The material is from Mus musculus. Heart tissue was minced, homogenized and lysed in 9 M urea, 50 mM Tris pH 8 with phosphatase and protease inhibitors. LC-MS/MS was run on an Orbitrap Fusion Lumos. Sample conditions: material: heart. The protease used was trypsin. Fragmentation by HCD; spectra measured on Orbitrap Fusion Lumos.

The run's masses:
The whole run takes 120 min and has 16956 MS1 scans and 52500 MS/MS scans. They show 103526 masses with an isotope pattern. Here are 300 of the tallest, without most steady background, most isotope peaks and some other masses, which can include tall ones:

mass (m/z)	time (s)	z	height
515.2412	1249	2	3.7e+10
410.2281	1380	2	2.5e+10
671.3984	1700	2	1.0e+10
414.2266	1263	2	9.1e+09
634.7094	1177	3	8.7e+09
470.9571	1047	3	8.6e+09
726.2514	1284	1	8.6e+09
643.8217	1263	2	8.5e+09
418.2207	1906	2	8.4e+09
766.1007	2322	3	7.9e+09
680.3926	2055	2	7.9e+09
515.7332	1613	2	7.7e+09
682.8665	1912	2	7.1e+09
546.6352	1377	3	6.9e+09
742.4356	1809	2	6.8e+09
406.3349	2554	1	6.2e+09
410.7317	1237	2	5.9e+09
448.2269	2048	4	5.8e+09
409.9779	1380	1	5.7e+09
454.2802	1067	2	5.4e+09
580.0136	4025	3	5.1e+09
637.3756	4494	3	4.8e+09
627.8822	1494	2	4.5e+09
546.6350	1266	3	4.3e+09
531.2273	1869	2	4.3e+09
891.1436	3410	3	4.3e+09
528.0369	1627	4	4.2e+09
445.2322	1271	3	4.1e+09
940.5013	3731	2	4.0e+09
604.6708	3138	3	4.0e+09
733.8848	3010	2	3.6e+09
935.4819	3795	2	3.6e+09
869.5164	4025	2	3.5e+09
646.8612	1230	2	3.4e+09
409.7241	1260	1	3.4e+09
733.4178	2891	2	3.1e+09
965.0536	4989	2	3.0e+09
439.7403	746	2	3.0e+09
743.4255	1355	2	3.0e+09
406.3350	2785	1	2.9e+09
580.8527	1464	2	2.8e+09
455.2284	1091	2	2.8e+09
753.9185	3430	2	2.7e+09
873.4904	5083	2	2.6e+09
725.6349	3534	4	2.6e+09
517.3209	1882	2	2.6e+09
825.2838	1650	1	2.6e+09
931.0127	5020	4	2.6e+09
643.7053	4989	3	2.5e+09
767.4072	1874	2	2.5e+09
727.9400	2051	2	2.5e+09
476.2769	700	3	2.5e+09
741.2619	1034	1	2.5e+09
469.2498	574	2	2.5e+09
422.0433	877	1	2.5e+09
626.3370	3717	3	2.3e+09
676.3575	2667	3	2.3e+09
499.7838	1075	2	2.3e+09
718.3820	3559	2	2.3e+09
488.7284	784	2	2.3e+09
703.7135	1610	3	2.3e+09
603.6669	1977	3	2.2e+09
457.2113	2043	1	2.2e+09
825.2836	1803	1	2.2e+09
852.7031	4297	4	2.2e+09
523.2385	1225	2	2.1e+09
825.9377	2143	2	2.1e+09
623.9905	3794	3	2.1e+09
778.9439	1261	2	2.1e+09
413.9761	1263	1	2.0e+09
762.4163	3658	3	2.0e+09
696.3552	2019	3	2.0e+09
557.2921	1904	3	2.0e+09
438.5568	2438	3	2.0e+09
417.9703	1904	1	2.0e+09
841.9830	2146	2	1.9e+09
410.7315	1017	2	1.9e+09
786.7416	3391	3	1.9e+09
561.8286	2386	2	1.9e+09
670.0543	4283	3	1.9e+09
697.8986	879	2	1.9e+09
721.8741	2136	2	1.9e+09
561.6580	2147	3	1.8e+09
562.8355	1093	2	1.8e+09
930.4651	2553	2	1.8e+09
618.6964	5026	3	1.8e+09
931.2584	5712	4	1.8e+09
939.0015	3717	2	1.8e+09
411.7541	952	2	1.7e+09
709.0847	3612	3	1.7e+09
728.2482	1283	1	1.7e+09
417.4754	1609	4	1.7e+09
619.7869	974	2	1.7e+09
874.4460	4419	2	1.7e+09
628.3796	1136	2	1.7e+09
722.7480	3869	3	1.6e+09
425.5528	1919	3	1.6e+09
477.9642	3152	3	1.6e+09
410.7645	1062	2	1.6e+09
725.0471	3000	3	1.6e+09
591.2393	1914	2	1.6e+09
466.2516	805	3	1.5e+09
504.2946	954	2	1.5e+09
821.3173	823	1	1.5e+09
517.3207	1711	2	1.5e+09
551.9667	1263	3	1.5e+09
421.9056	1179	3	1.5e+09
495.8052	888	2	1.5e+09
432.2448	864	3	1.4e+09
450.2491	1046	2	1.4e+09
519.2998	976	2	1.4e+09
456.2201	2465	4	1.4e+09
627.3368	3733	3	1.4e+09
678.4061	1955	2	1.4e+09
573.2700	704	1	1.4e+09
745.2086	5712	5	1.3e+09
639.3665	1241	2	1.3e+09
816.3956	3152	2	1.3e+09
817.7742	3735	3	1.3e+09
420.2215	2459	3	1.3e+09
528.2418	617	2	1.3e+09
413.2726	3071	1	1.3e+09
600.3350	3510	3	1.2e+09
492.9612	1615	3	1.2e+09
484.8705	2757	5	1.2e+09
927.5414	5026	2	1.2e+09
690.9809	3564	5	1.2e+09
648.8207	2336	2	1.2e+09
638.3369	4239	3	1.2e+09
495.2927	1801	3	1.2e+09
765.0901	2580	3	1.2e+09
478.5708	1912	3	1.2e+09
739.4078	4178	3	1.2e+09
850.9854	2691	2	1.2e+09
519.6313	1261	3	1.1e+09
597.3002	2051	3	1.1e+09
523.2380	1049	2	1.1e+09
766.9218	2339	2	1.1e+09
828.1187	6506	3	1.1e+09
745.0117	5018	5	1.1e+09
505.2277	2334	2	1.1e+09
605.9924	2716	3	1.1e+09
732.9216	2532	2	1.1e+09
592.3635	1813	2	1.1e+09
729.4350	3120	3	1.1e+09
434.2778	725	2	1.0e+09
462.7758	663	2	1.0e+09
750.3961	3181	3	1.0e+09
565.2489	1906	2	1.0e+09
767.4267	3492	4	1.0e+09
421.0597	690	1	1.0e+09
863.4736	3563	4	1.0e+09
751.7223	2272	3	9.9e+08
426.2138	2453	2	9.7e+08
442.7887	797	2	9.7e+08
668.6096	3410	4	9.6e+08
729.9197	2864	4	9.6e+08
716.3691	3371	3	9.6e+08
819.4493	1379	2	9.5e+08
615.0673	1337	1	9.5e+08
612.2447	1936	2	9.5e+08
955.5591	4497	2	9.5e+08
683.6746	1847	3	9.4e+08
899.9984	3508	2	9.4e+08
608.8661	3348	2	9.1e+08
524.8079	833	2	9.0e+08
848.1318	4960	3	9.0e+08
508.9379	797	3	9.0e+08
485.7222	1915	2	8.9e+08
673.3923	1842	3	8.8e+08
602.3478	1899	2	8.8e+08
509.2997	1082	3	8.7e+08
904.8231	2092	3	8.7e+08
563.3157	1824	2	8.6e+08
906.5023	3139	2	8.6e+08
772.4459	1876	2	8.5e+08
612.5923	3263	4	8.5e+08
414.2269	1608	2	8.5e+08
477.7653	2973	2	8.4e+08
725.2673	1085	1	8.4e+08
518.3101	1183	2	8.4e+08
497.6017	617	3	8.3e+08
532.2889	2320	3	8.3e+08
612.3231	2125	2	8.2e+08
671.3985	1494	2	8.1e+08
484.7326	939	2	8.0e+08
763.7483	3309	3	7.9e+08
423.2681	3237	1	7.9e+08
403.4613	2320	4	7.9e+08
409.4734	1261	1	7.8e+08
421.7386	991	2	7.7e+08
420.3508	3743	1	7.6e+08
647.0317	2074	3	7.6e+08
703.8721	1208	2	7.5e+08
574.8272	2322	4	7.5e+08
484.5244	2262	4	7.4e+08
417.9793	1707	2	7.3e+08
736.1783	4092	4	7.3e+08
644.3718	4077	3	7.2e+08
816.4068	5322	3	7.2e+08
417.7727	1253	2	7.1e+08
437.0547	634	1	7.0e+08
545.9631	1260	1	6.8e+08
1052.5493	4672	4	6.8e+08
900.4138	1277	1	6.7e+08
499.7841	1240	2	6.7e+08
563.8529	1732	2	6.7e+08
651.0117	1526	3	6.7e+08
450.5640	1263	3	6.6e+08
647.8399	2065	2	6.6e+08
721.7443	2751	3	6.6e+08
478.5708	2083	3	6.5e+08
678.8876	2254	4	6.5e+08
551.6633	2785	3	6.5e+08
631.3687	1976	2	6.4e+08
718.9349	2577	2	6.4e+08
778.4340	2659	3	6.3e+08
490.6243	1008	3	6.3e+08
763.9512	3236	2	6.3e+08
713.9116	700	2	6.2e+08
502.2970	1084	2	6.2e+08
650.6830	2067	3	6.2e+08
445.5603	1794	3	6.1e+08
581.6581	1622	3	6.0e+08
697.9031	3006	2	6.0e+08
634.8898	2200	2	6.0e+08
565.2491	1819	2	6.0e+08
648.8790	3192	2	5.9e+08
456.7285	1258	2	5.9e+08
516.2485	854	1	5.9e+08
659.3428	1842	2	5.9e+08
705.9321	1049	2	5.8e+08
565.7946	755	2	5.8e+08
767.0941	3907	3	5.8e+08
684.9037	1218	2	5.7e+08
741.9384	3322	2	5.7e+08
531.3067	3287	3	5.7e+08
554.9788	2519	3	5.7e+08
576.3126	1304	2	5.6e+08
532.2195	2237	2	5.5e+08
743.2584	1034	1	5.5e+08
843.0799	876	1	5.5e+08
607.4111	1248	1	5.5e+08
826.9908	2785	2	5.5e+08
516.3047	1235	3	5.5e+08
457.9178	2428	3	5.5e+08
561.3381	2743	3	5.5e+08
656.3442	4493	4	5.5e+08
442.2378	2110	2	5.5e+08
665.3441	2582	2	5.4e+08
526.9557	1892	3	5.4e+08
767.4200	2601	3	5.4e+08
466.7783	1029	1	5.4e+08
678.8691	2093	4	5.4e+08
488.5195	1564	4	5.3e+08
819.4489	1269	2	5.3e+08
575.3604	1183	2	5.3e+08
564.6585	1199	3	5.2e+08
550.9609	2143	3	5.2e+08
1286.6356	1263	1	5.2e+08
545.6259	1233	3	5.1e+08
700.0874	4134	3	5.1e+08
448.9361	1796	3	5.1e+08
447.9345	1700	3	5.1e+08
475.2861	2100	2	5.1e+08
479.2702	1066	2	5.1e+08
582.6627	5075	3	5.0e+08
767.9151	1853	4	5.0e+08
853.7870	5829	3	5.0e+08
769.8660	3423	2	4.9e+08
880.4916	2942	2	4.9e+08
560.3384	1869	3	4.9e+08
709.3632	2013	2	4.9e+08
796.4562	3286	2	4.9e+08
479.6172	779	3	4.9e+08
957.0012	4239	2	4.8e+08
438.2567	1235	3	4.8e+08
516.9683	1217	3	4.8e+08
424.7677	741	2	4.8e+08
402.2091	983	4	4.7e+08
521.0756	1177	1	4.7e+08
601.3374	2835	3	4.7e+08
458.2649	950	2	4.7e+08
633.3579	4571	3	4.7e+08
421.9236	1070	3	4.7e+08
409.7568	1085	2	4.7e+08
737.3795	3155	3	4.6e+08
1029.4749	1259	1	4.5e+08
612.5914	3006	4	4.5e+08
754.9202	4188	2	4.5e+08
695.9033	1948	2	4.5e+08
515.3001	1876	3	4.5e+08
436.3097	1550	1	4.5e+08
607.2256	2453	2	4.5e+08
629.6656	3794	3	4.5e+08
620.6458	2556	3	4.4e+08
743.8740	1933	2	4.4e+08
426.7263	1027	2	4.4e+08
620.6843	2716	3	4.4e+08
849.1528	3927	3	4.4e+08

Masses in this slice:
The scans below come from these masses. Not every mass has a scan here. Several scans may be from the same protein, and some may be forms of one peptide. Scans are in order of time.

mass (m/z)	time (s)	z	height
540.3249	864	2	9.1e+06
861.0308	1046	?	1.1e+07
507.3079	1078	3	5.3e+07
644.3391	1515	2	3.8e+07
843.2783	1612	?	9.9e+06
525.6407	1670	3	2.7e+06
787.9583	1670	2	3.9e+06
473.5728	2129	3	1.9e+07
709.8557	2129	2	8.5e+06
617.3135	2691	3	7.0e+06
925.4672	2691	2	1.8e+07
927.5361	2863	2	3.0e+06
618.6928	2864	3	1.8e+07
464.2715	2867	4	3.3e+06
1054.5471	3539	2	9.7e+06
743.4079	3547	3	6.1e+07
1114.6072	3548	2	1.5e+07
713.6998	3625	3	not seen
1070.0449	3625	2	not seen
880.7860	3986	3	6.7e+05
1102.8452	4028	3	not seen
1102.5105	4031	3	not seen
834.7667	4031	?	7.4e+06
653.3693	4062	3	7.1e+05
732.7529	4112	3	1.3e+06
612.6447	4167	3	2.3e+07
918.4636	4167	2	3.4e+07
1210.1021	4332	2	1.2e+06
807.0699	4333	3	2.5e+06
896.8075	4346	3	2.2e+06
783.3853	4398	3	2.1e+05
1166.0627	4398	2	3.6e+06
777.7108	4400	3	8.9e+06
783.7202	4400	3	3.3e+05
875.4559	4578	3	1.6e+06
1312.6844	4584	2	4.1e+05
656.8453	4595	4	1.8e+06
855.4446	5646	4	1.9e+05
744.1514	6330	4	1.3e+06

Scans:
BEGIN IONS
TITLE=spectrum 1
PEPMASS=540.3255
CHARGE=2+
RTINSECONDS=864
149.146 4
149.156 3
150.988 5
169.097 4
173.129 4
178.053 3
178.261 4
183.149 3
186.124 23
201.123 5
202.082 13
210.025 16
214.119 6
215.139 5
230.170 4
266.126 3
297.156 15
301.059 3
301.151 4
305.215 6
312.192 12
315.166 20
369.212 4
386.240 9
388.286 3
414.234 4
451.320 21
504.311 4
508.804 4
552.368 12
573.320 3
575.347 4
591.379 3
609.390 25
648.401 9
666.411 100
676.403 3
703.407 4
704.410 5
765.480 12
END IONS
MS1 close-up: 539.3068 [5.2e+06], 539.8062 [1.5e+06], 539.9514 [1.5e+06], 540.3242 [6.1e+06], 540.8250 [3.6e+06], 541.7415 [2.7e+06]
Likeliest peptide: LSNVGGTK(+304.21)
Chance of being right: 0.99
Competing matches: -
From: Titin (Ttn, A2ASS6)
What each peak is: y4 at 666.41, y3 at 609.39, int NV-CO at 186.12, y1 at 451.32, b3 at 315.17, b3-H2O at 297.16, int SN at 202.08, y5 at 765.48, y2 at 552.37, a4 at 386.24, y4-H2O at 648.40, int NV at 214.12, whole tag at 305.22, b2 at 201.12, a2 at 173.13, b4 at 414.23, int SNV at 301.15, y3-H2O at 591.38

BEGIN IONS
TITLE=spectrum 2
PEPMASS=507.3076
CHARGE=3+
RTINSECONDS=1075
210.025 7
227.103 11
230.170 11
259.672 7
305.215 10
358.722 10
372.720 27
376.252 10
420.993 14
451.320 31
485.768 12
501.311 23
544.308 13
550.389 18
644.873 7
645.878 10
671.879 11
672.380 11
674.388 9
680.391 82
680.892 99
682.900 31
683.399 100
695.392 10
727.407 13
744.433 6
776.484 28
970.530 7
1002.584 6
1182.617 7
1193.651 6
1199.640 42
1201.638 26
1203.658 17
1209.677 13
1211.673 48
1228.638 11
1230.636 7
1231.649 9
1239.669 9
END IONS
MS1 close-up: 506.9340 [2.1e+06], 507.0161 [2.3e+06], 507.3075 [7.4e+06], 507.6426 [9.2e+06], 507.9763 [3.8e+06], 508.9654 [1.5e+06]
Likeliest peptide: (+304.21)-GRPEPEVK(+304.21)
Chance of being right: 0.99
Competing matches: -
From: Titin (Ttn, A2ASS6)
What each peak is: y1 at 451.32, y4 at 776.48, b4++ at 372.72, y2 at 550.39, b4-NH3 at 727.41, b6++ at 485.77, whole tag at 305.22, b6 at 970.53, b2++ at 259.67, y6 at 1002.58, b4 at 744.43

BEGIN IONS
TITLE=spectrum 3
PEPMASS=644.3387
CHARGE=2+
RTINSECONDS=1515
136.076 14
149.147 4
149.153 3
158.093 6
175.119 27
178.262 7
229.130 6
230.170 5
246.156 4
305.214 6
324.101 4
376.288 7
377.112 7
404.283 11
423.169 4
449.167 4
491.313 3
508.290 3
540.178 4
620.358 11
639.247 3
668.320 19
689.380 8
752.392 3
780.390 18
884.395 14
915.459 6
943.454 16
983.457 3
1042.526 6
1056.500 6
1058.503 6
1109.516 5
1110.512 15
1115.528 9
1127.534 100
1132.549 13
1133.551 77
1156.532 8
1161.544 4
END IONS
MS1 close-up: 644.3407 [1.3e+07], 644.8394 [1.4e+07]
Likeliest peptide: (+304.21)-VSEC(+57.02)YVAR
Chance of being right: 0.99
Competing matches: -
From: Titin (Ttn, A2ASS6)
What each peak is: y1 at 175.12, y5 at 668.32, b4 at 780.39, b5 at 943.45, y7 at 884.40, immonium Y at 136.08, b1 at 404.28, b3 at 620.36, int SEC(+57.02) at 377.11, a1 at 376.29, y2-NH3 at 229.13, b6 at 1042.53, whole tag at 305.21, y1-NH3 at 158.09, a5 at 915.46, y2 at 246.16, int SEC(+57.02)Y at 540.18, int C(+57.02)YV at 423.17, y4 at 508.29, b2 at 491.31, a4 at 752.39

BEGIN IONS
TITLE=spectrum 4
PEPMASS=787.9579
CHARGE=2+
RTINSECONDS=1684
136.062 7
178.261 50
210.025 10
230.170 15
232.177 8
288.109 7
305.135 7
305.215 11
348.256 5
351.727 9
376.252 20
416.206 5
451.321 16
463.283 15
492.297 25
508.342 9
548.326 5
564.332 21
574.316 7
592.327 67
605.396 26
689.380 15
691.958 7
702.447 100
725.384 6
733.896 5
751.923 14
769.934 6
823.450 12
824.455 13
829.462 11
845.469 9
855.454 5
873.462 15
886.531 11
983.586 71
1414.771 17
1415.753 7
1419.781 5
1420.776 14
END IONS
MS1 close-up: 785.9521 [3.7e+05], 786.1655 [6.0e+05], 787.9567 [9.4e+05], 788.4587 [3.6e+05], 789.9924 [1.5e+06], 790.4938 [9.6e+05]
Likeliest peptide: (+304.21)-ASEPPSPPGK(+304.21)
Chance of being right: 0.99
Competing matches: -
From: Titin (Ttn, A2ASS6)
What each peak is: y4 at 702.45, y7 at 983.59, b3 at 592.33, y3 at 605.40, y7++ at 492.30, a3 at 564.33, b1 at 376.25, y1 at 451.32, b6 at 873.46, b4 at 689.38, b2 at 463.28, y6 at 886.53, whole tag at 305.22, a6 at 845.47, y2 at 508.34, b3-H2O at 574.32, a1 at 348.26, b6-H2O at 855.45

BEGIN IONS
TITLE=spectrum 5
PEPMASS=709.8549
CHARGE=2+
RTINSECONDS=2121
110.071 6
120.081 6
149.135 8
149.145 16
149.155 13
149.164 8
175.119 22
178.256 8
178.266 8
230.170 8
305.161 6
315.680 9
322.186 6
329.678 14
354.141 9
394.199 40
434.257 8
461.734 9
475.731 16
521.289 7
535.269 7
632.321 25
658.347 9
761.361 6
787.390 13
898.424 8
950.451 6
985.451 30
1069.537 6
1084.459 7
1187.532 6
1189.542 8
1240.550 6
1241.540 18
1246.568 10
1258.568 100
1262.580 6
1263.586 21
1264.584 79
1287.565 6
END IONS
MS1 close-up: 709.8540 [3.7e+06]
Likeliest peptide: (+304.21)-ESHEYFFR
Chance of being right: 0.99
Competing matches: -
From: Titin (Ttn, A2ASS6)
What each peak is: b4++ at 394.20, y7 at 985.45, y4 at 632.32, y1 at 175.12, b5++ at 475.73, b4 at 787.39, b3 at 658.35, int SHE at 354.14, y6 at 898.42, b1 at 434.26, b2 at 521.29, y2-NH3 at 305.16, y5 at 761.36, y2 at 322.19, immonium H at 110.07, immonium F at 120.08, b5 at 950.45

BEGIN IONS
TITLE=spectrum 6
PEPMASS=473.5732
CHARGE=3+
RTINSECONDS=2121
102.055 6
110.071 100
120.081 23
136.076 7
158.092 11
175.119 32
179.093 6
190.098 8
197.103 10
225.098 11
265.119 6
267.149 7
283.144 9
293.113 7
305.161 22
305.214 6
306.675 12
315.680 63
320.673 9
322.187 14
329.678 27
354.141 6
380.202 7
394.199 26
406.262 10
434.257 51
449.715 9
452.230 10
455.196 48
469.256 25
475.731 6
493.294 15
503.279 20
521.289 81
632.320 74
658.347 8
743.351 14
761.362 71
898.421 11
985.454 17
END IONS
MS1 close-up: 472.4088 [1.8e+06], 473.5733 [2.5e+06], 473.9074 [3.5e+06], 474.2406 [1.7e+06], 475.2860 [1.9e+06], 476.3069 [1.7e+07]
Same neutral mass as scan 5, in a different charge state and at about the same time. Shared peaks include scan 5's b4++, b5++, y1, y2, y4, y5, y6 and y7.
Likeliest peptide: (+304.21)-ESHEYFFR
Chance of being right: 0.99
Competing matches: -
From: Titin (Ttn, A2ASS6)
What each peak is: immonium H at 110.07, b2 at 521.29, y4 at 632.32, y5 at 761.36, b1 at 434.26, y1 at 175.12, b3++ at 329.68, b4++ at 394.20, y3 at 469.26, immonium F at 120.08, y2-NH3 at 305.16, b2-H2O at 503.28, y7 at 985.45, a2 at 493.29, y2 at 322.19, y5-H2O at 743.35, int SH at 225.10, y6 at 898.42, y1-NH3 at 158.09, y3-NH3 at 452.23, int SH-CO at 197.10, a1 at 406.26, y6++ at 449.72, b3-H2O++ at 320.67, b3 at 658.35, immonium Y at 136.08, int EY at 293.11, int EY-CO at 265.12, immonium E at 102.06, whole tag at 305.21, int SHE at 354.14, b5++ at 475.73

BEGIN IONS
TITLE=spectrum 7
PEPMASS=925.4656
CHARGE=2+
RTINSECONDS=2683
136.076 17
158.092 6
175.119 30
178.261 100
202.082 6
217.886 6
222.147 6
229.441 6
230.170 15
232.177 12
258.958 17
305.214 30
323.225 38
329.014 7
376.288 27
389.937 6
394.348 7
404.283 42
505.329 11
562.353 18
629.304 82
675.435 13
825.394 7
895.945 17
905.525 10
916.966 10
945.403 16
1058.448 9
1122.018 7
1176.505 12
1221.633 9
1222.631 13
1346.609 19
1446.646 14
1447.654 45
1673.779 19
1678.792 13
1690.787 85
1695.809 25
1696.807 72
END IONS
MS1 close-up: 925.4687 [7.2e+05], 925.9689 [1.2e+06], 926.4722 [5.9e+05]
Likeliest peptide: (+304.21)-VTGLTENSDYQYR
Chance of being right: 0.99
Competing matches: -
From: Titin (Ttn, A2ASS6)
What each peak is: y4 at 629.30, b1 at 404.28, whole tag at 305.21, y1 at 175.12, a1 at 376.29, b3 at 562.35, immonium Y at 136.08, y7 at 945.40, y12 at 1446.65, b4 at 675.44, b9 isotope at 1222.63, b2 at 505.33, b6 at 905.53, b9 at 1221.63, y1-NH3 at 158.09

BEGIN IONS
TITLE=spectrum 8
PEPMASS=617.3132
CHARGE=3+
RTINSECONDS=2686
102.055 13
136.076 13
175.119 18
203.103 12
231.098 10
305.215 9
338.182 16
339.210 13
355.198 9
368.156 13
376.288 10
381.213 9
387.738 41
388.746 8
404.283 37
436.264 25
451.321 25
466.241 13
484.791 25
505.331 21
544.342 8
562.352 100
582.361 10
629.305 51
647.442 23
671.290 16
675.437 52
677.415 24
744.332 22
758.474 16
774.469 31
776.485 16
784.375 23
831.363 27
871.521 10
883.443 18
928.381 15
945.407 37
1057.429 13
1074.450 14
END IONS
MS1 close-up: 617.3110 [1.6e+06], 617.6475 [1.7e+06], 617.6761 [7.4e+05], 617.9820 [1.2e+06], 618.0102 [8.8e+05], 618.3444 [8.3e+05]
Same neutral mass as scan 7, at another charge and at about the same time. Shared peaks include that scan's b1, b2, b3, b4, y1, y4 and y7.
Likeliest peptide: (+304.21)-VTGLTENSDYQYR
Chance of being right: 0.99
Competing matches: -
From: Titin (Ttn, A2ASS6)
What each peak is: b3 at 562.35, b4 at 675.44, y4 at 629.31, y7 at 945.41, b1 at 404.28, y6 at 831.36, a4 at 647.44, y5 at 744.33, b2 at 505.33, y1 at 175.12, b5-H2O at 758.47, y2 at 338.18, b5 at 776.49, y7-NH3 at 928.38, y8 at 1074.45, y8-NH3 at 1057.43, y3 at 466.24, immonium Y at 136.08, immonium E at 102.06, int TE-CO at 203.10, int TE at 231.10, a1 at 376.29, whole tag at 305.22, b3-H2O at 544.34

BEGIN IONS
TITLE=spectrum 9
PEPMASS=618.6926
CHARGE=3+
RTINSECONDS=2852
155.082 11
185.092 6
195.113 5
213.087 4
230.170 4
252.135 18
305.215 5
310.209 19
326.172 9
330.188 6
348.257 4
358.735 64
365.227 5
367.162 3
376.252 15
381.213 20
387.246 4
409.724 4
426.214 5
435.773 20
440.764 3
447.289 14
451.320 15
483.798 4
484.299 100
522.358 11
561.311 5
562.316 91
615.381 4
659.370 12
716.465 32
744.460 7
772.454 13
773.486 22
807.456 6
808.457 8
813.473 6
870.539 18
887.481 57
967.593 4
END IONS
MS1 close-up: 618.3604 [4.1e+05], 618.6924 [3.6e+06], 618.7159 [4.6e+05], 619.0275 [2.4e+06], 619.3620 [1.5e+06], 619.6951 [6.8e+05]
Likeliest peptide: (+304.21)-AADPIDPPGPPAK(+304.21)
Chance of being right: 0.99
Competing matches: -
From: Titin (Ttn, A2ASS6)
What each peak is: y7++ at 484.30, b3 at 562.32, y4++ at 358.74, b6 at 887.48, y4 at 716.47, y5 at 773.49, y6++ at 435.77, y3++ at 310.21, y6 at 870.54, int PPG at 252.14, b1 at 376.25, y1 at 451.32, b2 at 447.29, b5 at 772.45, b4 at 659.37, y2 at 522.36, int PG at 155.08, int DPI at 326.17, a5 at 744.46, int DP-CO at 185.09, whole tag at 305.22, int PP at 195.11, a1 at 348.26, y7 at 967.59, y5++ at 387.25, int DP at 213.09, int DPPG at 367.16

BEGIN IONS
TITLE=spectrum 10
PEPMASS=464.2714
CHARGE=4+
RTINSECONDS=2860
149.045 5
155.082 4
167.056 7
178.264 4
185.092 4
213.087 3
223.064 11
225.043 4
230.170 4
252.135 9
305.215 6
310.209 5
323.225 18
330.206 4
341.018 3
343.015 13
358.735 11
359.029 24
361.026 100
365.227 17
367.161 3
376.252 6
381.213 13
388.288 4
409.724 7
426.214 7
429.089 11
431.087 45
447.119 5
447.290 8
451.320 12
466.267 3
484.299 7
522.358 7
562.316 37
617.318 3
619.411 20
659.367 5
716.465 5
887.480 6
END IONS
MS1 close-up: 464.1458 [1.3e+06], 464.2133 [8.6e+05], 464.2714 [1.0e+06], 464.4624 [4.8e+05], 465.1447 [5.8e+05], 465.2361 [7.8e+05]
Same neutral mass as scan 9, at another charge and at about the same time. Recurring here: scan 9's b4, b6, y1, y2, y3++, y4, y4++ and y7++.
Likeliest peptide: (+304.21)-AADPIDPPGPPAK(+304.21)
Chance of being right: 0.99
Competing matches: -
From: Titin (Ttn, A2ASS6)
What each peak is: b3 at 562.32, y3 at 619.41, y1 at 451.32, y4++ at 358.74, int PPG at 252.14, b2 at 447.29, y2 at 522.36, y7++ at 484.30, whole tag at 305.22, b6 at 887.48, b1 at 376.25, y3++ at 310.21, b4 at 659.37, y4 at 716.47, int DPPG at 367.16

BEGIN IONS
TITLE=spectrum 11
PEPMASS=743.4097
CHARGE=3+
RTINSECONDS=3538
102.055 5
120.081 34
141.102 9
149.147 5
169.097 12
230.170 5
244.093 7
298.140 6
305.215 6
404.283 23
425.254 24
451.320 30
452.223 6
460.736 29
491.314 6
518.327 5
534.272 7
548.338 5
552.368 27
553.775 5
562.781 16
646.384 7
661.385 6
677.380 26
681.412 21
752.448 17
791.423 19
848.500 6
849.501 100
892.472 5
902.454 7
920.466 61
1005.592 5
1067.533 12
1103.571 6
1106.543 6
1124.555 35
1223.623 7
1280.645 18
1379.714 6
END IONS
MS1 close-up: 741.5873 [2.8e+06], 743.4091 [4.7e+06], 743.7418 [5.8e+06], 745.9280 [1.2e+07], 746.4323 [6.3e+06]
Likeliest peptide: (+304.21)-VSGENEFGVGVPAETK(+304.21)
Chance of being right: 0.99
Competing matches: -
From: Titin (Ttn, A2ASS6)
What each peak is: y5 at 849.50, b6 at 920.47, b8 at 1124.56, immonium F at 120.08, y1 at 451.32, y2 at 552.37, b4 at 677.38, y5++ at 425.25, b1 at 404.28, y3 at 681.41, b5 at 791.42, b10 at 1280.65, y4 at 752.45, b7 at 1067.53, int PA at 169.10, int PA-CO at 141.10, b6-H2O at 902.45, b9 at 1223.62, int EN at 244.09, b2 at 491.31, int PAE at 298.14, whole tag at 305.22, b8-H2O at 1106.54, b11 at 1379.71, b3 at 548.34, y7 at 1005.59, immonium E at 102.06, a6 at 892.47

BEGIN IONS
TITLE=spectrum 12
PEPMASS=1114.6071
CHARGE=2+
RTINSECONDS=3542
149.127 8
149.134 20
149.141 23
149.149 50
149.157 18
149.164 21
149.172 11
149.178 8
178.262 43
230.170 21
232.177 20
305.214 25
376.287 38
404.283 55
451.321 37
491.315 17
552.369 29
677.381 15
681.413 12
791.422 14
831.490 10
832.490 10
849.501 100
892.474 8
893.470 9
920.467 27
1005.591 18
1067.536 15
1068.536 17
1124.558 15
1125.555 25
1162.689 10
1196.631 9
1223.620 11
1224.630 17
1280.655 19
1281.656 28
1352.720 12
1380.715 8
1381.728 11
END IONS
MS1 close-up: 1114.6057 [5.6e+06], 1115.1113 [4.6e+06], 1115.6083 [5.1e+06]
The same neutral mass as scan 11, in a different charge state and at about the same time. The peaks in common include that scan's b8, b9, b10, y1, y2, y3, y5 and y7.
Likeliest peptide: (+304.21)-VSGENEFGVGVPAETK(+304.21)
Chance of being right: 0.99
Competing matches: -
From: Titin (Ttn, A2ASS6)
What each peak is: y5 at 849.50, b1 at 404.28, a1 at 376.29, y1 at 451.32, y2 at 552.37, b10 isotope at 1281.66, b6 at 920.47, whole tag at 305.21, b10 at 1280.66, y7 at 1005.59, b2 at 491.32, b7 isotope at 1068.54, b9 isotope at 1224.63, b4 at 677.38, b8 at 1124.56, b7 at 1067.54, b5 at 791.42, y3 at 681.41, b9 at 1223.62, y5-H2O isotope at 832.49, y5-H2O at 831.49, a6 at 892.47

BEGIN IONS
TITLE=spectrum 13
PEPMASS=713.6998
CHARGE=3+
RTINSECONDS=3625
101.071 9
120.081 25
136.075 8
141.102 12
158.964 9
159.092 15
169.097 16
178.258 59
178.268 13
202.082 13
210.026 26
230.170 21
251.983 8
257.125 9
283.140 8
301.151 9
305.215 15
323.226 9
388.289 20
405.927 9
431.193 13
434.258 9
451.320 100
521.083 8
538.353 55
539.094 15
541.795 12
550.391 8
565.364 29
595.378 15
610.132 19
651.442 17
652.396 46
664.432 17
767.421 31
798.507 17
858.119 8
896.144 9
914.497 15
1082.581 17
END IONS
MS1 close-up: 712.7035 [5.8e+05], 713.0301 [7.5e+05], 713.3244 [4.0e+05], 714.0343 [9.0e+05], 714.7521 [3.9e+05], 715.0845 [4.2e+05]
Likeliest peptide: NSVNLSWQQPAFDGGSK(+304.21)
Chance of being right: 0.99
Competing matches: -
From: Titin (Ttn, A2ASS6)
What each peak is: y1 at 451.32, y2 at 538.35, y4 at 652.40, y5 at 767.42, immonium F at 120.08, y8 at 1082.58, int PA at 169.10, y3 at 595.38, whole tag at 305.22, y6 at 914.50, immonium W at 159.09, int PAFD at 431.19, b2 at 202.08, int PA-CO at 141.10, y8++ at 541.80, int QQ at 257.13, b3 at 301.15, immonium Q at 101.07, b3-H2O at 283.14

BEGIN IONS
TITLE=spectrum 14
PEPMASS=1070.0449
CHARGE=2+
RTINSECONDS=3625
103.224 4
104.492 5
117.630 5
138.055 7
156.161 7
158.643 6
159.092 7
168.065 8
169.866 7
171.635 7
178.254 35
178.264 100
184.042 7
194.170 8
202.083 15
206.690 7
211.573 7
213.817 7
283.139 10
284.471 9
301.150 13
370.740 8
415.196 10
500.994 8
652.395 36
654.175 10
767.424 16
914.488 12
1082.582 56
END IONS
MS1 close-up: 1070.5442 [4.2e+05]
The same neutral mass as scan 13, in a different charge state and at about the same time. Shared peaks include scan 13's b2, b3, y4, y5, y6 and y8.
Likeliest peptide: NSVNLSWQQPAFDGGSK(+304.21)
Chance of being right: 0.90
Competing matches: -
From: Titin (Ttn, A2ASS6)
What each peak is: y8 at 1082.58, y4 at 652.40, y5 at 767.42, b2 at 202.08, b3 at 301.15, y6 at 914.49, b4 at 415.20, b3-H2O at 283.14, immonium W at 159.09

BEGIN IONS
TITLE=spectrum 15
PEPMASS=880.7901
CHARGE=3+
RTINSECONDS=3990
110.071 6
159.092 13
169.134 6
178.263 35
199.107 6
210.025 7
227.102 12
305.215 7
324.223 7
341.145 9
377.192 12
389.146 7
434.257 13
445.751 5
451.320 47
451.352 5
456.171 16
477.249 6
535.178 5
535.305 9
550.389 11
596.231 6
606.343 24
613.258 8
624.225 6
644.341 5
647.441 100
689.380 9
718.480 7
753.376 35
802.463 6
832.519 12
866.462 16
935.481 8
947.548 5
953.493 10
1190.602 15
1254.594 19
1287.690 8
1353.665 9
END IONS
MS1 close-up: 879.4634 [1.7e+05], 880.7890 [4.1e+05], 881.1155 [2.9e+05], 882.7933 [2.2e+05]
Likeliest peptide: (+304.21)-ETAM(+15.99)LSWDVPENDGGAPVK(+304.21)
Chance of being right: 0.99
Competing matches: -
From: Titin (Ttn, A2ASS6)
What each peak is: y3 at 647.44, y1 at 451.32, b4 at 753.38, b3 at 606.34, b8 at 1254.59, b5 at 866.46, int PEND at 456.17, b8-CH4SO at 1190.60, immonium W at 159.09, b1 at 434.26, y6 at 832.52, int PE at 227.10, y2 at 550.39, b6 at 953.49, int PEN at 341.15, b9 at 1353.67, b2 at 535.31, b4-CH4SO at 689.38, b6-H2O at 935.48, y10 at 1287.69, int SWD at 389.15, y4 at 718.48, y3++ at 324.22, whole tag at 305.22, int PE-CO at 199.11, b5-CH4SO at 802.46, y10++ at 644.34, y7 at 947.55

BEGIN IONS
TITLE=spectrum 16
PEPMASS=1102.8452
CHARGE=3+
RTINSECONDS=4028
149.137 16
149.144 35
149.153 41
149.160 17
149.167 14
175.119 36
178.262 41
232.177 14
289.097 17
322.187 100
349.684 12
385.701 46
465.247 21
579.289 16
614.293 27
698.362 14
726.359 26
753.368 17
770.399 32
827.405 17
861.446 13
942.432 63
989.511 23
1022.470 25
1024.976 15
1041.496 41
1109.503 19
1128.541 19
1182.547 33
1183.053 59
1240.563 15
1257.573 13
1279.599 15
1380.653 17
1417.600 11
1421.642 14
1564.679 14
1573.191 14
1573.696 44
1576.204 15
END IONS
Likeliest peptide: (+304.21)-C(+57.02)NFTDVSEC(+57.02)QYTVTGLSPGDRYEFR selected as M+1
Chance of being right: 0.90
Competing matches: -
From: Titin (Ttn, A2ASS6)
What each peak is: y2 at 322.19, b5 at 942.43, y20++ isotope at 1183.05, y5++ at 385.70, b6 at 1041.50, y1 at 175.12, y20++ at 1182.55, y5 at 770.40, y4 at 614.29, b3 at 726.36, y8-NH3 at 1022.47, b1 at 465.25, b7 at 1128.54, y9-NH3 at 1109.50, b4 at 827.41, int C(+57.02)Q at 289.10, y5-NH3 at 753.37, y12-NH3 at 1380.65, b2 at 579.29, y17++ at 1024.98, y11-NH3 at 1279.60, b8-NH3 at 1240.56, a3 at 698.36, b8 at 1257.57, b9 at 1417.60

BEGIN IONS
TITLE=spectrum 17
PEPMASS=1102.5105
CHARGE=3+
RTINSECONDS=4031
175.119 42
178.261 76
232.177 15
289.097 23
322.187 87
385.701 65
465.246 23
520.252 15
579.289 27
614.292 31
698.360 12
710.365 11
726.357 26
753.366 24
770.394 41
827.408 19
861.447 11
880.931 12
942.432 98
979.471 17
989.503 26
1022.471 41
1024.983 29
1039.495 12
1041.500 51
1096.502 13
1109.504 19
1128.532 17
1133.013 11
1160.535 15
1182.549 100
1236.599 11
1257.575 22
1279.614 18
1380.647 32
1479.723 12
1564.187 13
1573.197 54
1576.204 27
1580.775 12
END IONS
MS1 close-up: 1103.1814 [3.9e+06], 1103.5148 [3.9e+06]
Likeliest peptide: (+304.21)-C(+57.02)NFTDVSEC(+57.02)QYTVTGLSPGDRYEFR
Chance of being right: 0.98
Competing matches: -
From: Titin (Ttn, A2ASS6)
What each peak is: y20++ at 1182.55, b5 at 942.43, y2 at 322.19, y5++ at 385.70, b6 at 1041.50, y1 at 175.12, y8-NH3 at 1022.47, y5 at 770.39, y12-NH3 at 1380.65, y4 at 614.29, y17++ at 1024.98, b2 at 579.29, b3 at 726.36, y5-NH3 at 753.37, int C(+57.02)Q at 289.10, b1 at 465.25, b8 at 1257.58, y9-NH3 at 1109.50, b4 at 827.41, y11-NH3 at 1279.61, b7 at 1128.53, y8++ at 520.25, parent-H2O+++ at 1096.50, y15++ at 880.93, y13-NH3 at 1479.72, y8 at 1039.50, a3 at 698.36, y14-NH3 at 1580.78, y19++ at 1133.01

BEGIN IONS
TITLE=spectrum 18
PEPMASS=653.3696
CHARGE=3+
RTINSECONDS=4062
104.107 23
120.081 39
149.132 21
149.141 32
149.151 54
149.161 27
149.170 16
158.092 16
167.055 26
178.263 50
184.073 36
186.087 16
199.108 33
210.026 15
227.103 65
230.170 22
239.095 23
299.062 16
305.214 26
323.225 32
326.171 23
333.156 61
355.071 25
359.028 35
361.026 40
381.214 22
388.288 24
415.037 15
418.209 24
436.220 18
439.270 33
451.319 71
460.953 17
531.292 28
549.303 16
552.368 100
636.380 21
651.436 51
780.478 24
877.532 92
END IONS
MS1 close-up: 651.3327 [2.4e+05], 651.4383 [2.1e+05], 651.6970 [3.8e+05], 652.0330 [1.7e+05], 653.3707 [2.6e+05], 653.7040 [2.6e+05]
Likeliest peptide: NAFVTPGPPSIPEVTK(+304.21)
Chance of being right: 0.99
Competing matches: -
From: Titin (Ttn, A2ASS6)
What each peak is: y2 at 552.37, y5 at 877.53, y1 at 451.32, b3 at 333.16, y3 at 651.44, immonium F at 120.08, y5++ at 439.27, whole tag at 305.21, y4 at 780.48, int PEV at 326.17, y9++ at 636.38, int PGPPS at 436.22, b2 at 186.09, a2 at 158.09, int PGPPSI at 549.30

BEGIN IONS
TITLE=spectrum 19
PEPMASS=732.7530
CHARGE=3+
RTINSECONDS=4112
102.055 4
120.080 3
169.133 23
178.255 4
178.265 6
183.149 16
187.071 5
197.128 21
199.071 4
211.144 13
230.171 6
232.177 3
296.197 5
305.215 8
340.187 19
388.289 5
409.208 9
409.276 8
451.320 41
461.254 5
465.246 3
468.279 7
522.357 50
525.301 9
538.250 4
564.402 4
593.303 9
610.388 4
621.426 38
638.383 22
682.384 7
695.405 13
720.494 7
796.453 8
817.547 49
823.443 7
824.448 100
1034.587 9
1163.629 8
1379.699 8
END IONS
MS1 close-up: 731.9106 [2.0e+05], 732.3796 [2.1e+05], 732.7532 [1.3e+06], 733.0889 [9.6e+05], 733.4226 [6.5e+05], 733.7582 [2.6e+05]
Likeliest peptide: (+304.21)-YGIGEPLESEPVVAK(+304.21)
Chance of being right: 0.99
Competing matches: -
From: Titin (Ttn, A2ASS6)
What each peak is: b5 at 824.45, y2 at 522.36, y5 at 817.55, y1 at 451.32, y3 at 621.43, int PV-CO at 169.13, b3 at 638.38, int PV at 197.13, int EPL at 340.19, int PL-CO at 183.15, int PL at 211.14, b4 at 695.41, b7 at 1034.59, b2 at 525.30, whole tag at 305.22, y5++ at 409.28, b8 at 1163.63, b10 at 1379.70, a5 at 796.45, b1 at 468.28, y4 at 720.49, int PVV at 296.20, int GE at 187.07, immonium E at 102.06, a3 at 610.39

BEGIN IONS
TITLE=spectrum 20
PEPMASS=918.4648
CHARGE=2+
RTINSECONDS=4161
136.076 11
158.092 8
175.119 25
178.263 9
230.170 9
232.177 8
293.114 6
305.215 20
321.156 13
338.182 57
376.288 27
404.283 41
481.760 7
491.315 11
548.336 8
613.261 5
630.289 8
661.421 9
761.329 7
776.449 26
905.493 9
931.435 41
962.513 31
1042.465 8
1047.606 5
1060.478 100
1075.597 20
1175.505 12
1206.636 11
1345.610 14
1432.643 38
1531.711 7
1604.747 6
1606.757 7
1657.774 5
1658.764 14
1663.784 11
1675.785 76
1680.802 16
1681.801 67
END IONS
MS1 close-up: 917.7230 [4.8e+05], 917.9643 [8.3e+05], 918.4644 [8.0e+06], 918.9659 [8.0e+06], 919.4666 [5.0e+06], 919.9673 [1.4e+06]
Likeliest peptide: (+304.21)-VSGLDEGLMYEYR
Chance of being right: 0.99
Competing matches: -
From: Titin (Ttn, A2ASS6)
What each peak is: y8 at 1060.48, y2 at 338.18, y7 at 931.44, b1 at 404.28, y12 at 1432.64, b7 at 962.51, a1 at 376.29, b5 at 776.45, y1 at 175.12, b8 at 1075.60, whole tag at 305.22, y11 at 1345.61, y2-NH3 at 321.16, y9 at 1175.51, immonium Y at 136.08, b9 at 1206.64, b2 at 491.32, b4 at 661.42, b6 at 905.49, y8-H2O at 1042.47, b3 at 548.34, y4 at 630.29, y1-NH3 at 158.09, y5 at 761.33, int YE at 293.11, a8 at 1047.61, y4-NH3 at 613.26

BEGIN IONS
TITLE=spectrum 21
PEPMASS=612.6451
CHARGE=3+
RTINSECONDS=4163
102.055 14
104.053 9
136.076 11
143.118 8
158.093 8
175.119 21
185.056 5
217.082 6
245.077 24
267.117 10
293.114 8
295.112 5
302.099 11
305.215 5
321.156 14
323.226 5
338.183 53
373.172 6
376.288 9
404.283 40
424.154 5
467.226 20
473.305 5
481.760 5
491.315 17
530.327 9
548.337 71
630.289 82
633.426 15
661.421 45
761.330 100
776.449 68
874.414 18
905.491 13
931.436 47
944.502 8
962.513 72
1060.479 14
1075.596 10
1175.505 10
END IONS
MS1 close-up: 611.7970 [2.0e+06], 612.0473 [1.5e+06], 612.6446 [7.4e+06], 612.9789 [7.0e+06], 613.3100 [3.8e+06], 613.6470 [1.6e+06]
The same neutral mass as scan 20, at another charge and at about the same time. Recurring here: that scan's b8, y1, y2, y4, y5, y7, y8 and y9.
Likeliest peptide: (+304.21)-VSGLDEGLMYEYR
Chance of being right: 0.99
Competing matches: -
From: Titin (Ttn, A2ASS6)
What each peak is: y5 at 761.33, y4 at 630.29, b7 at 962.51, b3 at 548.34, b5 at 776.45, y2 at 338.18, y7 at 931.44, b4 at 661.42, b1 at 404.28, int DE at 245.08, y1 at 175.12, y3 at 467.23, y6 at 874.41, b2 at 491.32, a4 at 633.43, y2-NH3 at 321.16, y8 at 1060.48, immonium E at 102.06, b6 at 905.49, int DEG at 302.10, immonium Y at 136.08, b8 at 1075.60, int MY-CO at 267.12, y9 at 1175.51, b3-H2O at 530.33, a1 at 376.29, immonium M at 104.05, y1-NH3 at 158.09, b7-H2O at 944.50, int YE at 293.11, int DE-CO at 217.08, int SGLD at 373.17, int MYE at 424.15, whole tag at 305.22, b2-H2O at 473.31, int MY at 295.11

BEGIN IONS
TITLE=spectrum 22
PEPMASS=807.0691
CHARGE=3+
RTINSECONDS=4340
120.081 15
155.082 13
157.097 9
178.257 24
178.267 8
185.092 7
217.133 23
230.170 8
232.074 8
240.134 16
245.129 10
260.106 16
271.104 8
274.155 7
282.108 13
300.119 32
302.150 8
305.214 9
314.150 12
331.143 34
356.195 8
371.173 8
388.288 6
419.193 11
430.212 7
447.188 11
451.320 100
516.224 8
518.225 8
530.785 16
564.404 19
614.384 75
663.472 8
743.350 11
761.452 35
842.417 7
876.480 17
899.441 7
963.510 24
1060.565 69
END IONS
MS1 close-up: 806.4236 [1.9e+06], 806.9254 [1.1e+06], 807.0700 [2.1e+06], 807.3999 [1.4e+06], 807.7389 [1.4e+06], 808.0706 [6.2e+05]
Likeliest peptide: VC(+57.02)AVNAAGVGPFSEPSDFYK(+304.21)
Chance of being right: 0.99
Competing matches: -
From: Titin (Ttn, A2ASS6)
What each peak is: y1 at 451.32, y2 at 614.38, y6 at 1060.57, y3 at 761.45, b3 at 331.14, int PSD at 300.12, y5 at 963.51, int PF-CO at 217.13, y4 at 876.48, y6++ at 530.79, b2 at 260.11, immonium F at 120.08, int GP at 155.08, int PSD-H2O at 282.11, b8 at 743.35, int PSDF at 447.19, int PF at 245.13, whole tag at 305.21, int GV at 157.10, int GPF at 302.15, int AVNA at 356.20, int C(+57.02)A at 232.07, b4 at 430.21, int PS at 185.09, b9 at 842.42, b10 at 899.44

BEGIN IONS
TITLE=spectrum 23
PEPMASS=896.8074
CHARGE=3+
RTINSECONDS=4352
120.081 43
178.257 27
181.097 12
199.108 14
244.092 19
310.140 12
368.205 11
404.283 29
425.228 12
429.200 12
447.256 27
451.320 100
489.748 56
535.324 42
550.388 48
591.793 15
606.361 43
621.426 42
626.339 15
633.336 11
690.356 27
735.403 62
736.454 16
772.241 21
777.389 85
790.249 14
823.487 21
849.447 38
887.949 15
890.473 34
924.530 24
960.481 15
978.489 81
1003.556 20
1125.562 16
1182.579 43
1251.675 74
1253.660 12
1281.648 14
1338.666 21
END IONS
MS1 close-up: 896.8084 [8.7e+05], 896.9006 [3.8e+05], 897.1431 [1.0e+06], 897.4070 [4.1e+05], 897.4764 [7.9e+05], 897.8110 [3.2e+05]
Likeliest peptide: (+304.21)-VMAENEFGVGVPTETSDAVK(+304.21)
Chance of being right: 0.99
Competing matches: -
From: Titin (Ttn, A2ASS6)
What each peak is: y1 at 451.32, b6 at 978.49, y9 at 1251.68, b4 at 735.40, y2 at 550.39, b3 at 606.36, b8 at 1182.58, immonium F at 120.08, b2 at 535.32, y3 at 621.43, b5 at 849.45, b1 at 404.28, y6 at 924.53, y5 at 823.49, b10 at 1338.67, int EN at 244.09, b7 at 1125.56, y4 at 736.45, b6-H2O at 960.48, y9++ at 626.34, b9 at 1281.65, int PT at 199.11, int PT-H2O at 181.10, int PTET at 429.20, a9 at 1253.66

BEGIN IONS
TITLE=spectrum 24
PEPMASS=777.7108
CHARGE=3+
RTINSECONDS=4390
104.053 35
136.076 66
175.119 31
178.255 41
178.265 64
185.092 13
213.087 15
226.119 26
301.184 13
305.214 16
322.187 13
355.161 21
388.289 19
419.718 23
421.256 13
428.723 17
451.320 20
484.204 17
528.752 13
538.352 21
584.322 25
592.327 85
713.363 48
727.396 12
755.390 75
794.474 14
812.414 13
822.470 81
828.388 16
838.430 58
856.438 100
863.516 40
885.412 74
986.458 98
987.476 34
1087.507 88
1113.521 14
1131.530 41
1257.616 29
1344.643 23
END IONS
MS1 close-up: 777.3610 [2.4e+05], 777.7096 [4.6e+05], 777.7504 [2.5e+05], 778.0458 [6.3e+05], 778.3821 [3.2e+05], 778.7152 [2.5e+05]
Likeliest peptide: (+304.21)-GTEYTMSGLTTGDEYVFR
Chance of being right: 0.99
Competing matches: -
From: Titin (Ttn, A2ASS6)
What each peak is: b5 at 856.44, y8 at 986.46, y9 at 1087.51, b3 at 592.33, b4 at 755.39, y7 at 885.41, immonium Y at 136.08, b5-H2O at 838.43, y5 at 713.36, b8 at 1131.53, immonium M at 104.05, b6 at 987.48, y1 at 175.12, y11 at 1257.62, y4 at 584.32, y12 at 1344.64, whole tag at 305.21, y6 at 828.39, b8-H2O at 1113.52, y2 at 322.19, y3 at 421.26, a4 at 727.40

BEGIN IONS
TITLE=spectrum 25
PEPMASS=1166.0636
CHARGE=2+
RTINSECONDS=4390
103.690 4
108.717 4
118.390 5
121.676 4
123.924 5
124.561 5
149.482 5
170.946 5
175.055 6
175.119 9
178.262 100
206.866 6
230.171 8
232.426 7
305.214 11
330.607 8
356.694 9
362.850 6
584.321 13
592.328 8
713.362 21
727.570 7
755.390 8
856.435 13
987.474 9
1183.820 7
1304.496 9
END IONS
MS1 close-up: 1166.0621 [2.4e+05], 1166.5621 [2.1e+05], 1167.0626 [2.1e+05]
Same neutral mass as scan 24, at another charge and at about the same time. Shared peaks include that scan's b3, b4, b5, b6, y1, y4 and y5.
Likeliest peptide: (+304.21)-GTEYTMSGLTTGDEYVFR
Chance of being right: 0.90
Competing matches: -
From: Titin (Ttn, A2ASS6)
What each peak is: y5 at 713.36, b5 at 856.44, y4 at 584.32, whole tag at 305.21, b6 at 987.47, y1 at 175.12, b3 at 592.33, b4 at 755.39

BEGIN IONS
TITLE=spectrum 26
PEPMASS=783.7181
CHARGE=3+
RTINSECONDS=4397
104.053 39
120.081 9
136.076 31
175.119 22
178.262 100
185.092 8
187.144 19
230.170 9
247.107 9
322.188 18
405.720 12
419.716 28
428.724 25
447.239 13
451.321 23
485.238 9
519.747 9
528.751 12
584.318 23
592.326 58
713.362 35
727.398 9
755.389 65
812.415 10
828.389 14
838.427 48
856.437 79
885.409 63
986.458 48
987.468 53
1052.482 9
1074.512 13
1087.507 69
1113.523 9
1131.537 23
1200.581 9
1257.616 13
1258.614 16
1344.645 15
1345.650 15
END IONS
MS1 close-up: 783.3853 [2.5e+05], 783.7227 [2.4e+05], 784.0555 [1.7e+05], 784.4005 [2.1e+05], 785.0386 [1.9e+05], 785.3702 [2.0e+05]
Likeliest peptide: (+304.21)-GTEYTM(+15.99)SGLTTGDEYVFR selected as M+2
Chance of being right: 0.90
Competing matches: -
From: Titin (Ttn, A2ASS6)
What each peak is: b5 at 856.44, y9 at 1087.51, b4 at 755.39, y7 at 885.41, b3 at 592.33, y8 isotope at 987.47, b5-H2O at 838.43, y8 at 986.46, immonium M at 104.05, y5 at 713.36, immonium Y at 136.08, y4 at 584.32, y1 at 175.12, y2 at 322.19, y11 isotope at 1258.61, y12 isotope at 1345.65, y12 at 1344.65, y6 at 828.39, y11 at 1257.62, a4 at 727.40, y10 at 1200.58, immonium F at 120.08

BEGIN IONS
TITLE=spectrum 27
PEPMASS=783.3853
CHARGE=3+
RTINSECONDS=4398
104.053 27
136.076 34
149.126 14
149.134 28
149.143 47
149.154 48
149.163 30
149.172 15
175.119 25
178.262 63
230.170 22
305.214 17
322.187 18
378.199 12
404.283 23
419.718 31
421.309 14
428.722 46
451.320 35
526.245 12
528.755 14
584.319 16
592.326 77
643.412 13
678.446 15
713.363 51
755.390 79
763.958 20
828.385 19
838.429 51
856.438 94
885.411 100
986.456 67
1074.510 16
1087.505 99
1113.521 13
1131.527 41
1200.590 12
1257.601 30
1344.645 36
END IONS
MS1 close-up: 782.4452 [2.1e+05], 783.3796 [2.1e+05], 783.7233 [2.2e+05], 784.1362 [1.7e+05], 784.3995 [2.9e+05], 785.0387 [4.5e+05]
Likeliest peptide: (+304.21)-GTEYTM(+15.99)SGLTTGDEYVFR selected as M+1
Chance of being right: 0.90
Competing matches: -
From: Titin (Ttn, A2ASS6)
What each peak is: y7 at 885.41, y9 at 1087.51, b5 at 856.44, b4 at 755.39, b3 at 592.33, y8 at 986.46, y5 at 713.36, b5-H2O at 838.43, y12 at 1344.65, immonium Y at 136.08, y11 at 1257.60, immonium M at 104.05, y1 at 175.12, y6 at 828.39, y2 at 322.19, whole tag at 305.21, y4 at 584.32, y10 at 1200.59

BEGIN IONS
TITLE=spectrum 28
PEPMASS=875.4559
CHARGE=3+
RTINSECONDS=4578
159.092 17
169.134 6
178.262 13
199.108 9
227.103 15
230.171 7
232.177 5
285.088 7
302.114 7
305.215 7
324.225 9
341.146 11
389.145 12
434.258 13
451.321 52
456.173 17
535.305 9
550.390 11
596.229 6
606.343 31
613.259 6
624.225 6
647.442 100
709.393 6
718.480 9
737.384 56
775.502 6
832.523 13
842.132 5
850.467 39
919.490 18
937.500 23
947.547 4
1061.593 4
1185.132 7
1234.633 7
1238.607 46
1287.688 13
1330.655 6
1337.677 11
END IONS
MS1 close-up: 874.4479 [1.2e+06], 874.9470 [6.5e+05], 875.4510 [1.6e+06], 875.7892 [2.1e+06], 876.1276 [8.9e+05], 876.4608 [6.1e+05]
Compared with scan 15, the neutral mass is about 16.00 Da lighter. Shared peaks include scan 15's y1, y2, y3, y3++, y4, y6, y7 and y10. Moved by the same mass: scan 15's b4 to 737.38, b5 to 850.47, b6 to 937.50, b8 to 1238.61, b9 to 1337.68.
Likeliest peptide: (+304.21)-ETAMLSWDVPENDGGAPVK(+304.21)
Chance of being right: 0.99
Competing matches: -
From: Titin (Ttn, A2ASS6)
What each peak is: y3 at 647.44, b4 at 737.38, y1 at 451.32, b8 at 1238.61, b5 at 850.47, b3 at 606.34, b6 at 937.50, b6-H2O at 919.49, immonium W at 159.09, int PEND at 456.17, int PE at 227.10, y6 at 832.52, y10 at 1287.69, b1 at 434.26, int SWD at 389.15, int PEN at 341.15, y2 at 550.39, b9 at 1337.68, int PE-CO at 199.11, y3++ at 324.23, b2 at 535.31, y4 at 718.48, whole tag at 305.22, int WD at 302.11, y5 at 775.50, a4 at 709.39, y8 at 1061.59, y7 at 947.55

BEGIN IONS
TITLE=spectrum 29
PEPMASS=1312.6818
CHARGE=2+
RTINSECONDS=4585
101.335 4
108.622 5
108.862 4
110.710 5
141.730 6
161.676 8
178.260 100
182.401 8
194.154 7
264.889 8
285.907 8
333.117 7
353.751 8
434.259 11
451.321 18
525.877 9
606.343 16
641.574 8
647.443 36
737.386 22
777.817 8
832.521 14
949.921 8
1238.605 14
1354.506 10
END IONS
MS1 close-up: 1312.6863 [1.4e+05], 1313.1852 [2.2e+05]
Same neutral mass as scan 28, in a different charge state and at about the same time. The peaks in common include scan 28's b1, b3, b4, b8, y1, y3 and y6.
Likeliest peptide: (+304.21)-ETAMLSWDVPENDGGAPVK(+304.21)
Chance of being right: 0.90
Competing matches: -
From: Titin (Ttn, A2ASS6)
What each peak is: y3 at 647.44, b4 at 737.39, y1 at 451.32, b3 at 606.34, y6 at 832.52, b8 at 1238.61, b1 at 434.26

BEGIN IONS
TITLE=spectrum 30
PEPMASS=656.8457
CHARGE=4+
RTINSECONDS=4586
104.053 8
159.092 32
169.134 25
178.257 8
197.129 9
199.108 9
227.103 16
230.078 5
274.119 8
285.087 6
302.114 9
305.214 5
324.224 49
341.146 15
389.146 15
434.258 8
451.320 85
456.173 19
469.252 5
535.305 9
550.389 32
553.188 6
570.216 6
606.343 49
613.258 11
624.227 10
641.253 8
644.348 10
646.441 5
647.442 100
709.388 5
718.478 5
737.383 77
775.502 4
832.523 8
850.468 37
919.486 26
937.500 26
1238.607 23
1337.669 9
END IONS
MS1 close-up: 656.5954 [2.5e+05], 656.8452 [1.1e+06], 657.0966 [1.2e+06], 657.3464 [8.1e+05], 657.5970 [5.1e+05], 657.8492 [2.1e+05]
The same neutral mass as scan 29, in a different charge state and at about the same time. Recurring here: scan 29's b1, b3, b4, b8, y1, y3 and y6.
Likeliest peptide: (+304.21)-ETAMLSWDVPENDGGAPVK(+304.21)
Chance of being right: 0.99
Competing matches: -
From: Titin (Ttn, A2ASS6)
What each peak is: y3 at 647.44, y1 at 451.32, b4 at 737.38, y3++ at 324.22, b3 at 606.34, b5 at 850.47, immonium W at 159.09, y2 at 550.39, b6 at 937.50, b6-H2O at 919.49, int VP-CO at 169.13, b8 at 1238.61, int PEND at 456.17, int PE at 227.10, int SWD at 389.15, int PEN at 341.15, y10++ at 644.35, int PE-CO at 199.11, b9 at 1337.67, int VP at 197.13, int WD at 302.11, b2 at 535.31, b1 at 434.26, y6 at 832.52, immonium M at 104.05, int SW at 274.12, int PENDGG at 570.22, y4 at 718.48, a4 at 709.39, whole tag at 305.21, int ND at 230.08, y5 at 775.50

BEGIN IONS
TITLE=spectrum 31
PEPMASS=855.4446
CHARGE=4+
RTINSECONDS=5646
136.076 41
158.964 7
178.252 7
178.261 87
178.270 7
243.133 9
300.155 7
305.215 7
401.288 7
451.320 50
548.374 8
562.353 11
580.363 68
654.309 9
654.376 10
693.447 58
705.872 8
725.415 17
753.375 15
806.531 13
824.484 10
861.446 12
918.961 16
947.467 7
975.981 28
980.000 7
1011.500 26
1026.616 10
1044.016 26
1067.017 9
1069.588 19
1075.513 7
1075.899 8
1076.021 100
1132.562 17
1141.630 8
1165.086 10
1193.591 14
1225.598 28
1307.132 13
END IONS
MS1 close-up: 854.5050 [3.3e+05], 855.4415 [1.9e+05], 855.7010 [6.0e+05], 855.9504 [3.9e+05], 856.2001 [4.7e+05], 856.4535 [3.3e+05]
Likeliest peptide: (+304.21)-DSM(+15.99)VLTWTRPVDDGGAEIEGYILEK(+304.21)
Chance of being right: 0.90
Competing matches: -
From: Titin (Ttn, A2ASS6)
What each peak is: b17++ at 1076.02, y2 at 580.36, y3 at 693.45, y1 at 451.32, immonium Y at 136.08, b15++ at 975.98, b20++ at 1225.60, b16++ at 1011.50, b18++ at 1132.56, b13++ at 918.96, b4 at 753.38, y4 at 806.53, b21++ at 1307.13, b12++ at 861.45, y2-H2O at 562.35, y6 at 1026.62, b3 at 654.31, b17-H2O++ at 1067.02, int EI at 243.13, b9++ at 705.87, b14++ at 947.47, int IEG at 300.16, whole tag at 305.22

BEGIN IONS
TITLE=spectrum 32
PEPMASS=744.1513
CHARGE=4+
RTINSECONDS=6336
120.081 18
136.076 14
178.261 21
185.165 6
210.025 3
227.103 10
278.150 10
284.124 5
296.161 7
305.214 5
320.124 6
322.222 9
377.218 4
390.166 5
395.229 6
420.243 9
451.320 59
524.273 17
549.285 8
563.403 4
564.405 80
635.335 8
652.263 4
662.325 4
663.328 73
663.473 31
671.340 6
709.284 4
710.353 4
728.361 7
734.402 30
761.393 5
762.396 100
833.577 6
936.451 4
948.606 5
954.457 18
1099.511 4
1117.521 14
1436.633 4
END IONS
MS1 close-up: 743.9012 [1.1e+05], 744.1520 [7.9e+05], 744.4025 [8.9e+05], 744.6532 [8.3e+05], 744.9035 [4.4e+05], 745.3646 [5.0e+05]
Likeliest peptide: (+304.21)-DENVPPTVEFGPEYFDGLVIK(+304.21)
Chance of being right: 0.90
Competing matches: -
From: Titin (Ttn, A2ASS6)
What each peak is: b4 at 762.40, y2 at 564.41, b3 at 663.33, y1 at 451.32, y3 at 663.47, y10-NH3++ at 734.40, immonium F at 120.08, int PPTVE at 524.27, immonium Y at 136.08, int PPT-H2O at 278.15, int PE at 227.10, b1 at 420.24, b2 at 549.29, a3 at 635.34, int PPT at 296.16, int PPTVEF at 671.34, y5 at 833.58, int VPPT at 395.23, int FDG at 320.12, whole tag at 305.21, y6 at 948.61, int GPE at 284.12, int PEY at 390.17, int PEYFD at 652.26, int PEYFDG at 709.28

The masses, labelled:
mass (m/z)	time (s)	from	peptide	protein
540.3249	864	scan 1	LSNVGGTK(+304.21)	Ttn
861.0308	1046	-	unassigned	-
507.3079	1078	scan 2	(+304.21)-GRPEPEVK(+304.21)	Ttn
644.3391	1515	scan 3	(+304.21)-VSEC(+57.02)YVAR	Ttn
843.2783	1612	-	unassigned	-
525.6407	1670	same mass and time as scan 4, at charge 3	(+304.21)-ASEPPSPPGK(+304.21)	Ttn
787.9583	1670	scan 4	(+304.21)-ASEPPSPPGK(+304.21)	Ttn
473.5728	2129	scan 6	(+304.21)-ESHEYFFR	Ttn
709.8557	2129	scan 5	(+304.21)-ESHEYFFR	Ttn
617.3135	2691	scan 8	(+304.21)-VTGLTENSDYQYR	Ttn
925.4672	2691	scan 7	(+304.21)-VTGLTENSDYQYR	Ttn
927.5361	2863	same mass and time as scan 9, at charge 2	(+304.21)-AADPIDPPGPPAK(+304.21)	Ttn
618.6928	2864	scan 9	(+304.21)-AADPIDPPGPPAK(+304.21)	Ttn
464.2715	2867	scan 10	(+304.21)-AADPIDPPGPPAK(+304.21)	Ttn
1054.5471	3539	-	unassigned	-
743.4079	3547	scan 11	(+304.21)-VSGENEFGVGVPAETK(+304.21)	Ttn
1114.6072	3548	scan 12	(+304.21)-VSGENEFGVGVPAETK(+304.21)	Ttn
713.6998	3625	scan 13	NSVNLSWQQPAFDGGSK(+304.21)	Ttn
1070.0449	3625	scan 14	NSVNLSWQQPAFDGGSK(+304.21)	Ttn
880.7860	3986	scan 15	(+304.21)-ETAM(+15.99)LSWDVPENDGGAPVK(+304.21)	Ttn
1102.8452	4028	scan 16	(+304.21)-C(+57.02)NFTDVSEC(+57.02)QYTVTGLSPGDRYEFR selected as M+1	Ttn
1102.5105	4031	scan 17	(+304.21)-C(+57.02)NFTDVSEC(+57.02)QYTVTGLSPGDRYEFR	Ttn
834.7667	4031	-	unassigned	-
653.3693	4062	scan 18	NAFVTPGPPSIPEVTK(+304.21)	Ttn
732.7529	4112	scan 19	(+304.21)-YGIGEPLESEPVVAK(+304.21)	Ttn
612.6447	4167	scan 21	(+304.21)-VSGLDEGLMYEYR	Ttn
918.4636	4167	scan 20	(+304.21)-VSGLDEGLMYEYR	Ttn
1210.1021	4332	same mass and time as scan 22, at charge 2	VC(+57.02)AVNAAGVGPFSEPSDFYK(+304.21)	Ttn
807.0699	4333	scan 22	VC(+57.02)AVNAAGVGPFSEPSDFYK(+304.21)	Ttn
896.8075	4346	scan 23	(+304.21)-VMAENEFGVGVPTETSDAVK(+304.21)	Ttn
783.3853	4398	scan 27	(+304.21)-GTEYTM(+15.99)SGLTTGDEYVFR selected as M+1	Ttn
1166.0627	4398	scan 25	(+304.21)-GTEYTMSGLTTGDEYVFR	Ttn
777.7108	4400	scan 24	(+304.21)-GTEYTMSGLTTGDEYVFR	Ttn
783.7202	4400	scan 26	(+304.21)-GTEYTM(+15.99)SGLTTGDEYVFR selected as M+2	Ttn
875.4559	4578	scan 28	(+304.21)-ETAMLSWDVPENDGGAPVK(+304.21)	Ttn
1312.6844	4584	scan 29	(+304.21)-ETAMLSWDVPENDGGAPVK(+304.21)	Ttn
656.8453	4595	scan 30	(+304.21)-ETAMLSWDVPENDGGAPVK(+304.21)	Ttn
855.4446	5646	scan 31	(+304.21)-DSM(+15.99)VLTWTRPVDDGGAEIEGYILEK(+304.21)	Ttn
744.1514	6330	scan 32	(+304.21)-DENVPPTVEFGPEYFDGLVIK(+304.21)	Ttn

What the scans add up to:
- Scans 1, 2, 3, 4, 5, 6, 7, 8, 9, 10, 11, 12, 13, 14, 15, 16, 17, 18, 19, 20, 21, 22, 23, 24, 25, 26, 27, 28, 29, 30, 31 and 32: 19 peptides of Titin (Ttn, A2ASS6). These scans cover residues 25978-26007, 26382-26389, 26572-26579, 26705-26729, 26922-26929, 27437-27449, 27928-27945, 28081-28099, 28140-28155, 28228-28235, 28571-28587, 28835-28865, 28916-28961, 29692-29716 and 29740-29760 of its 35213 residues.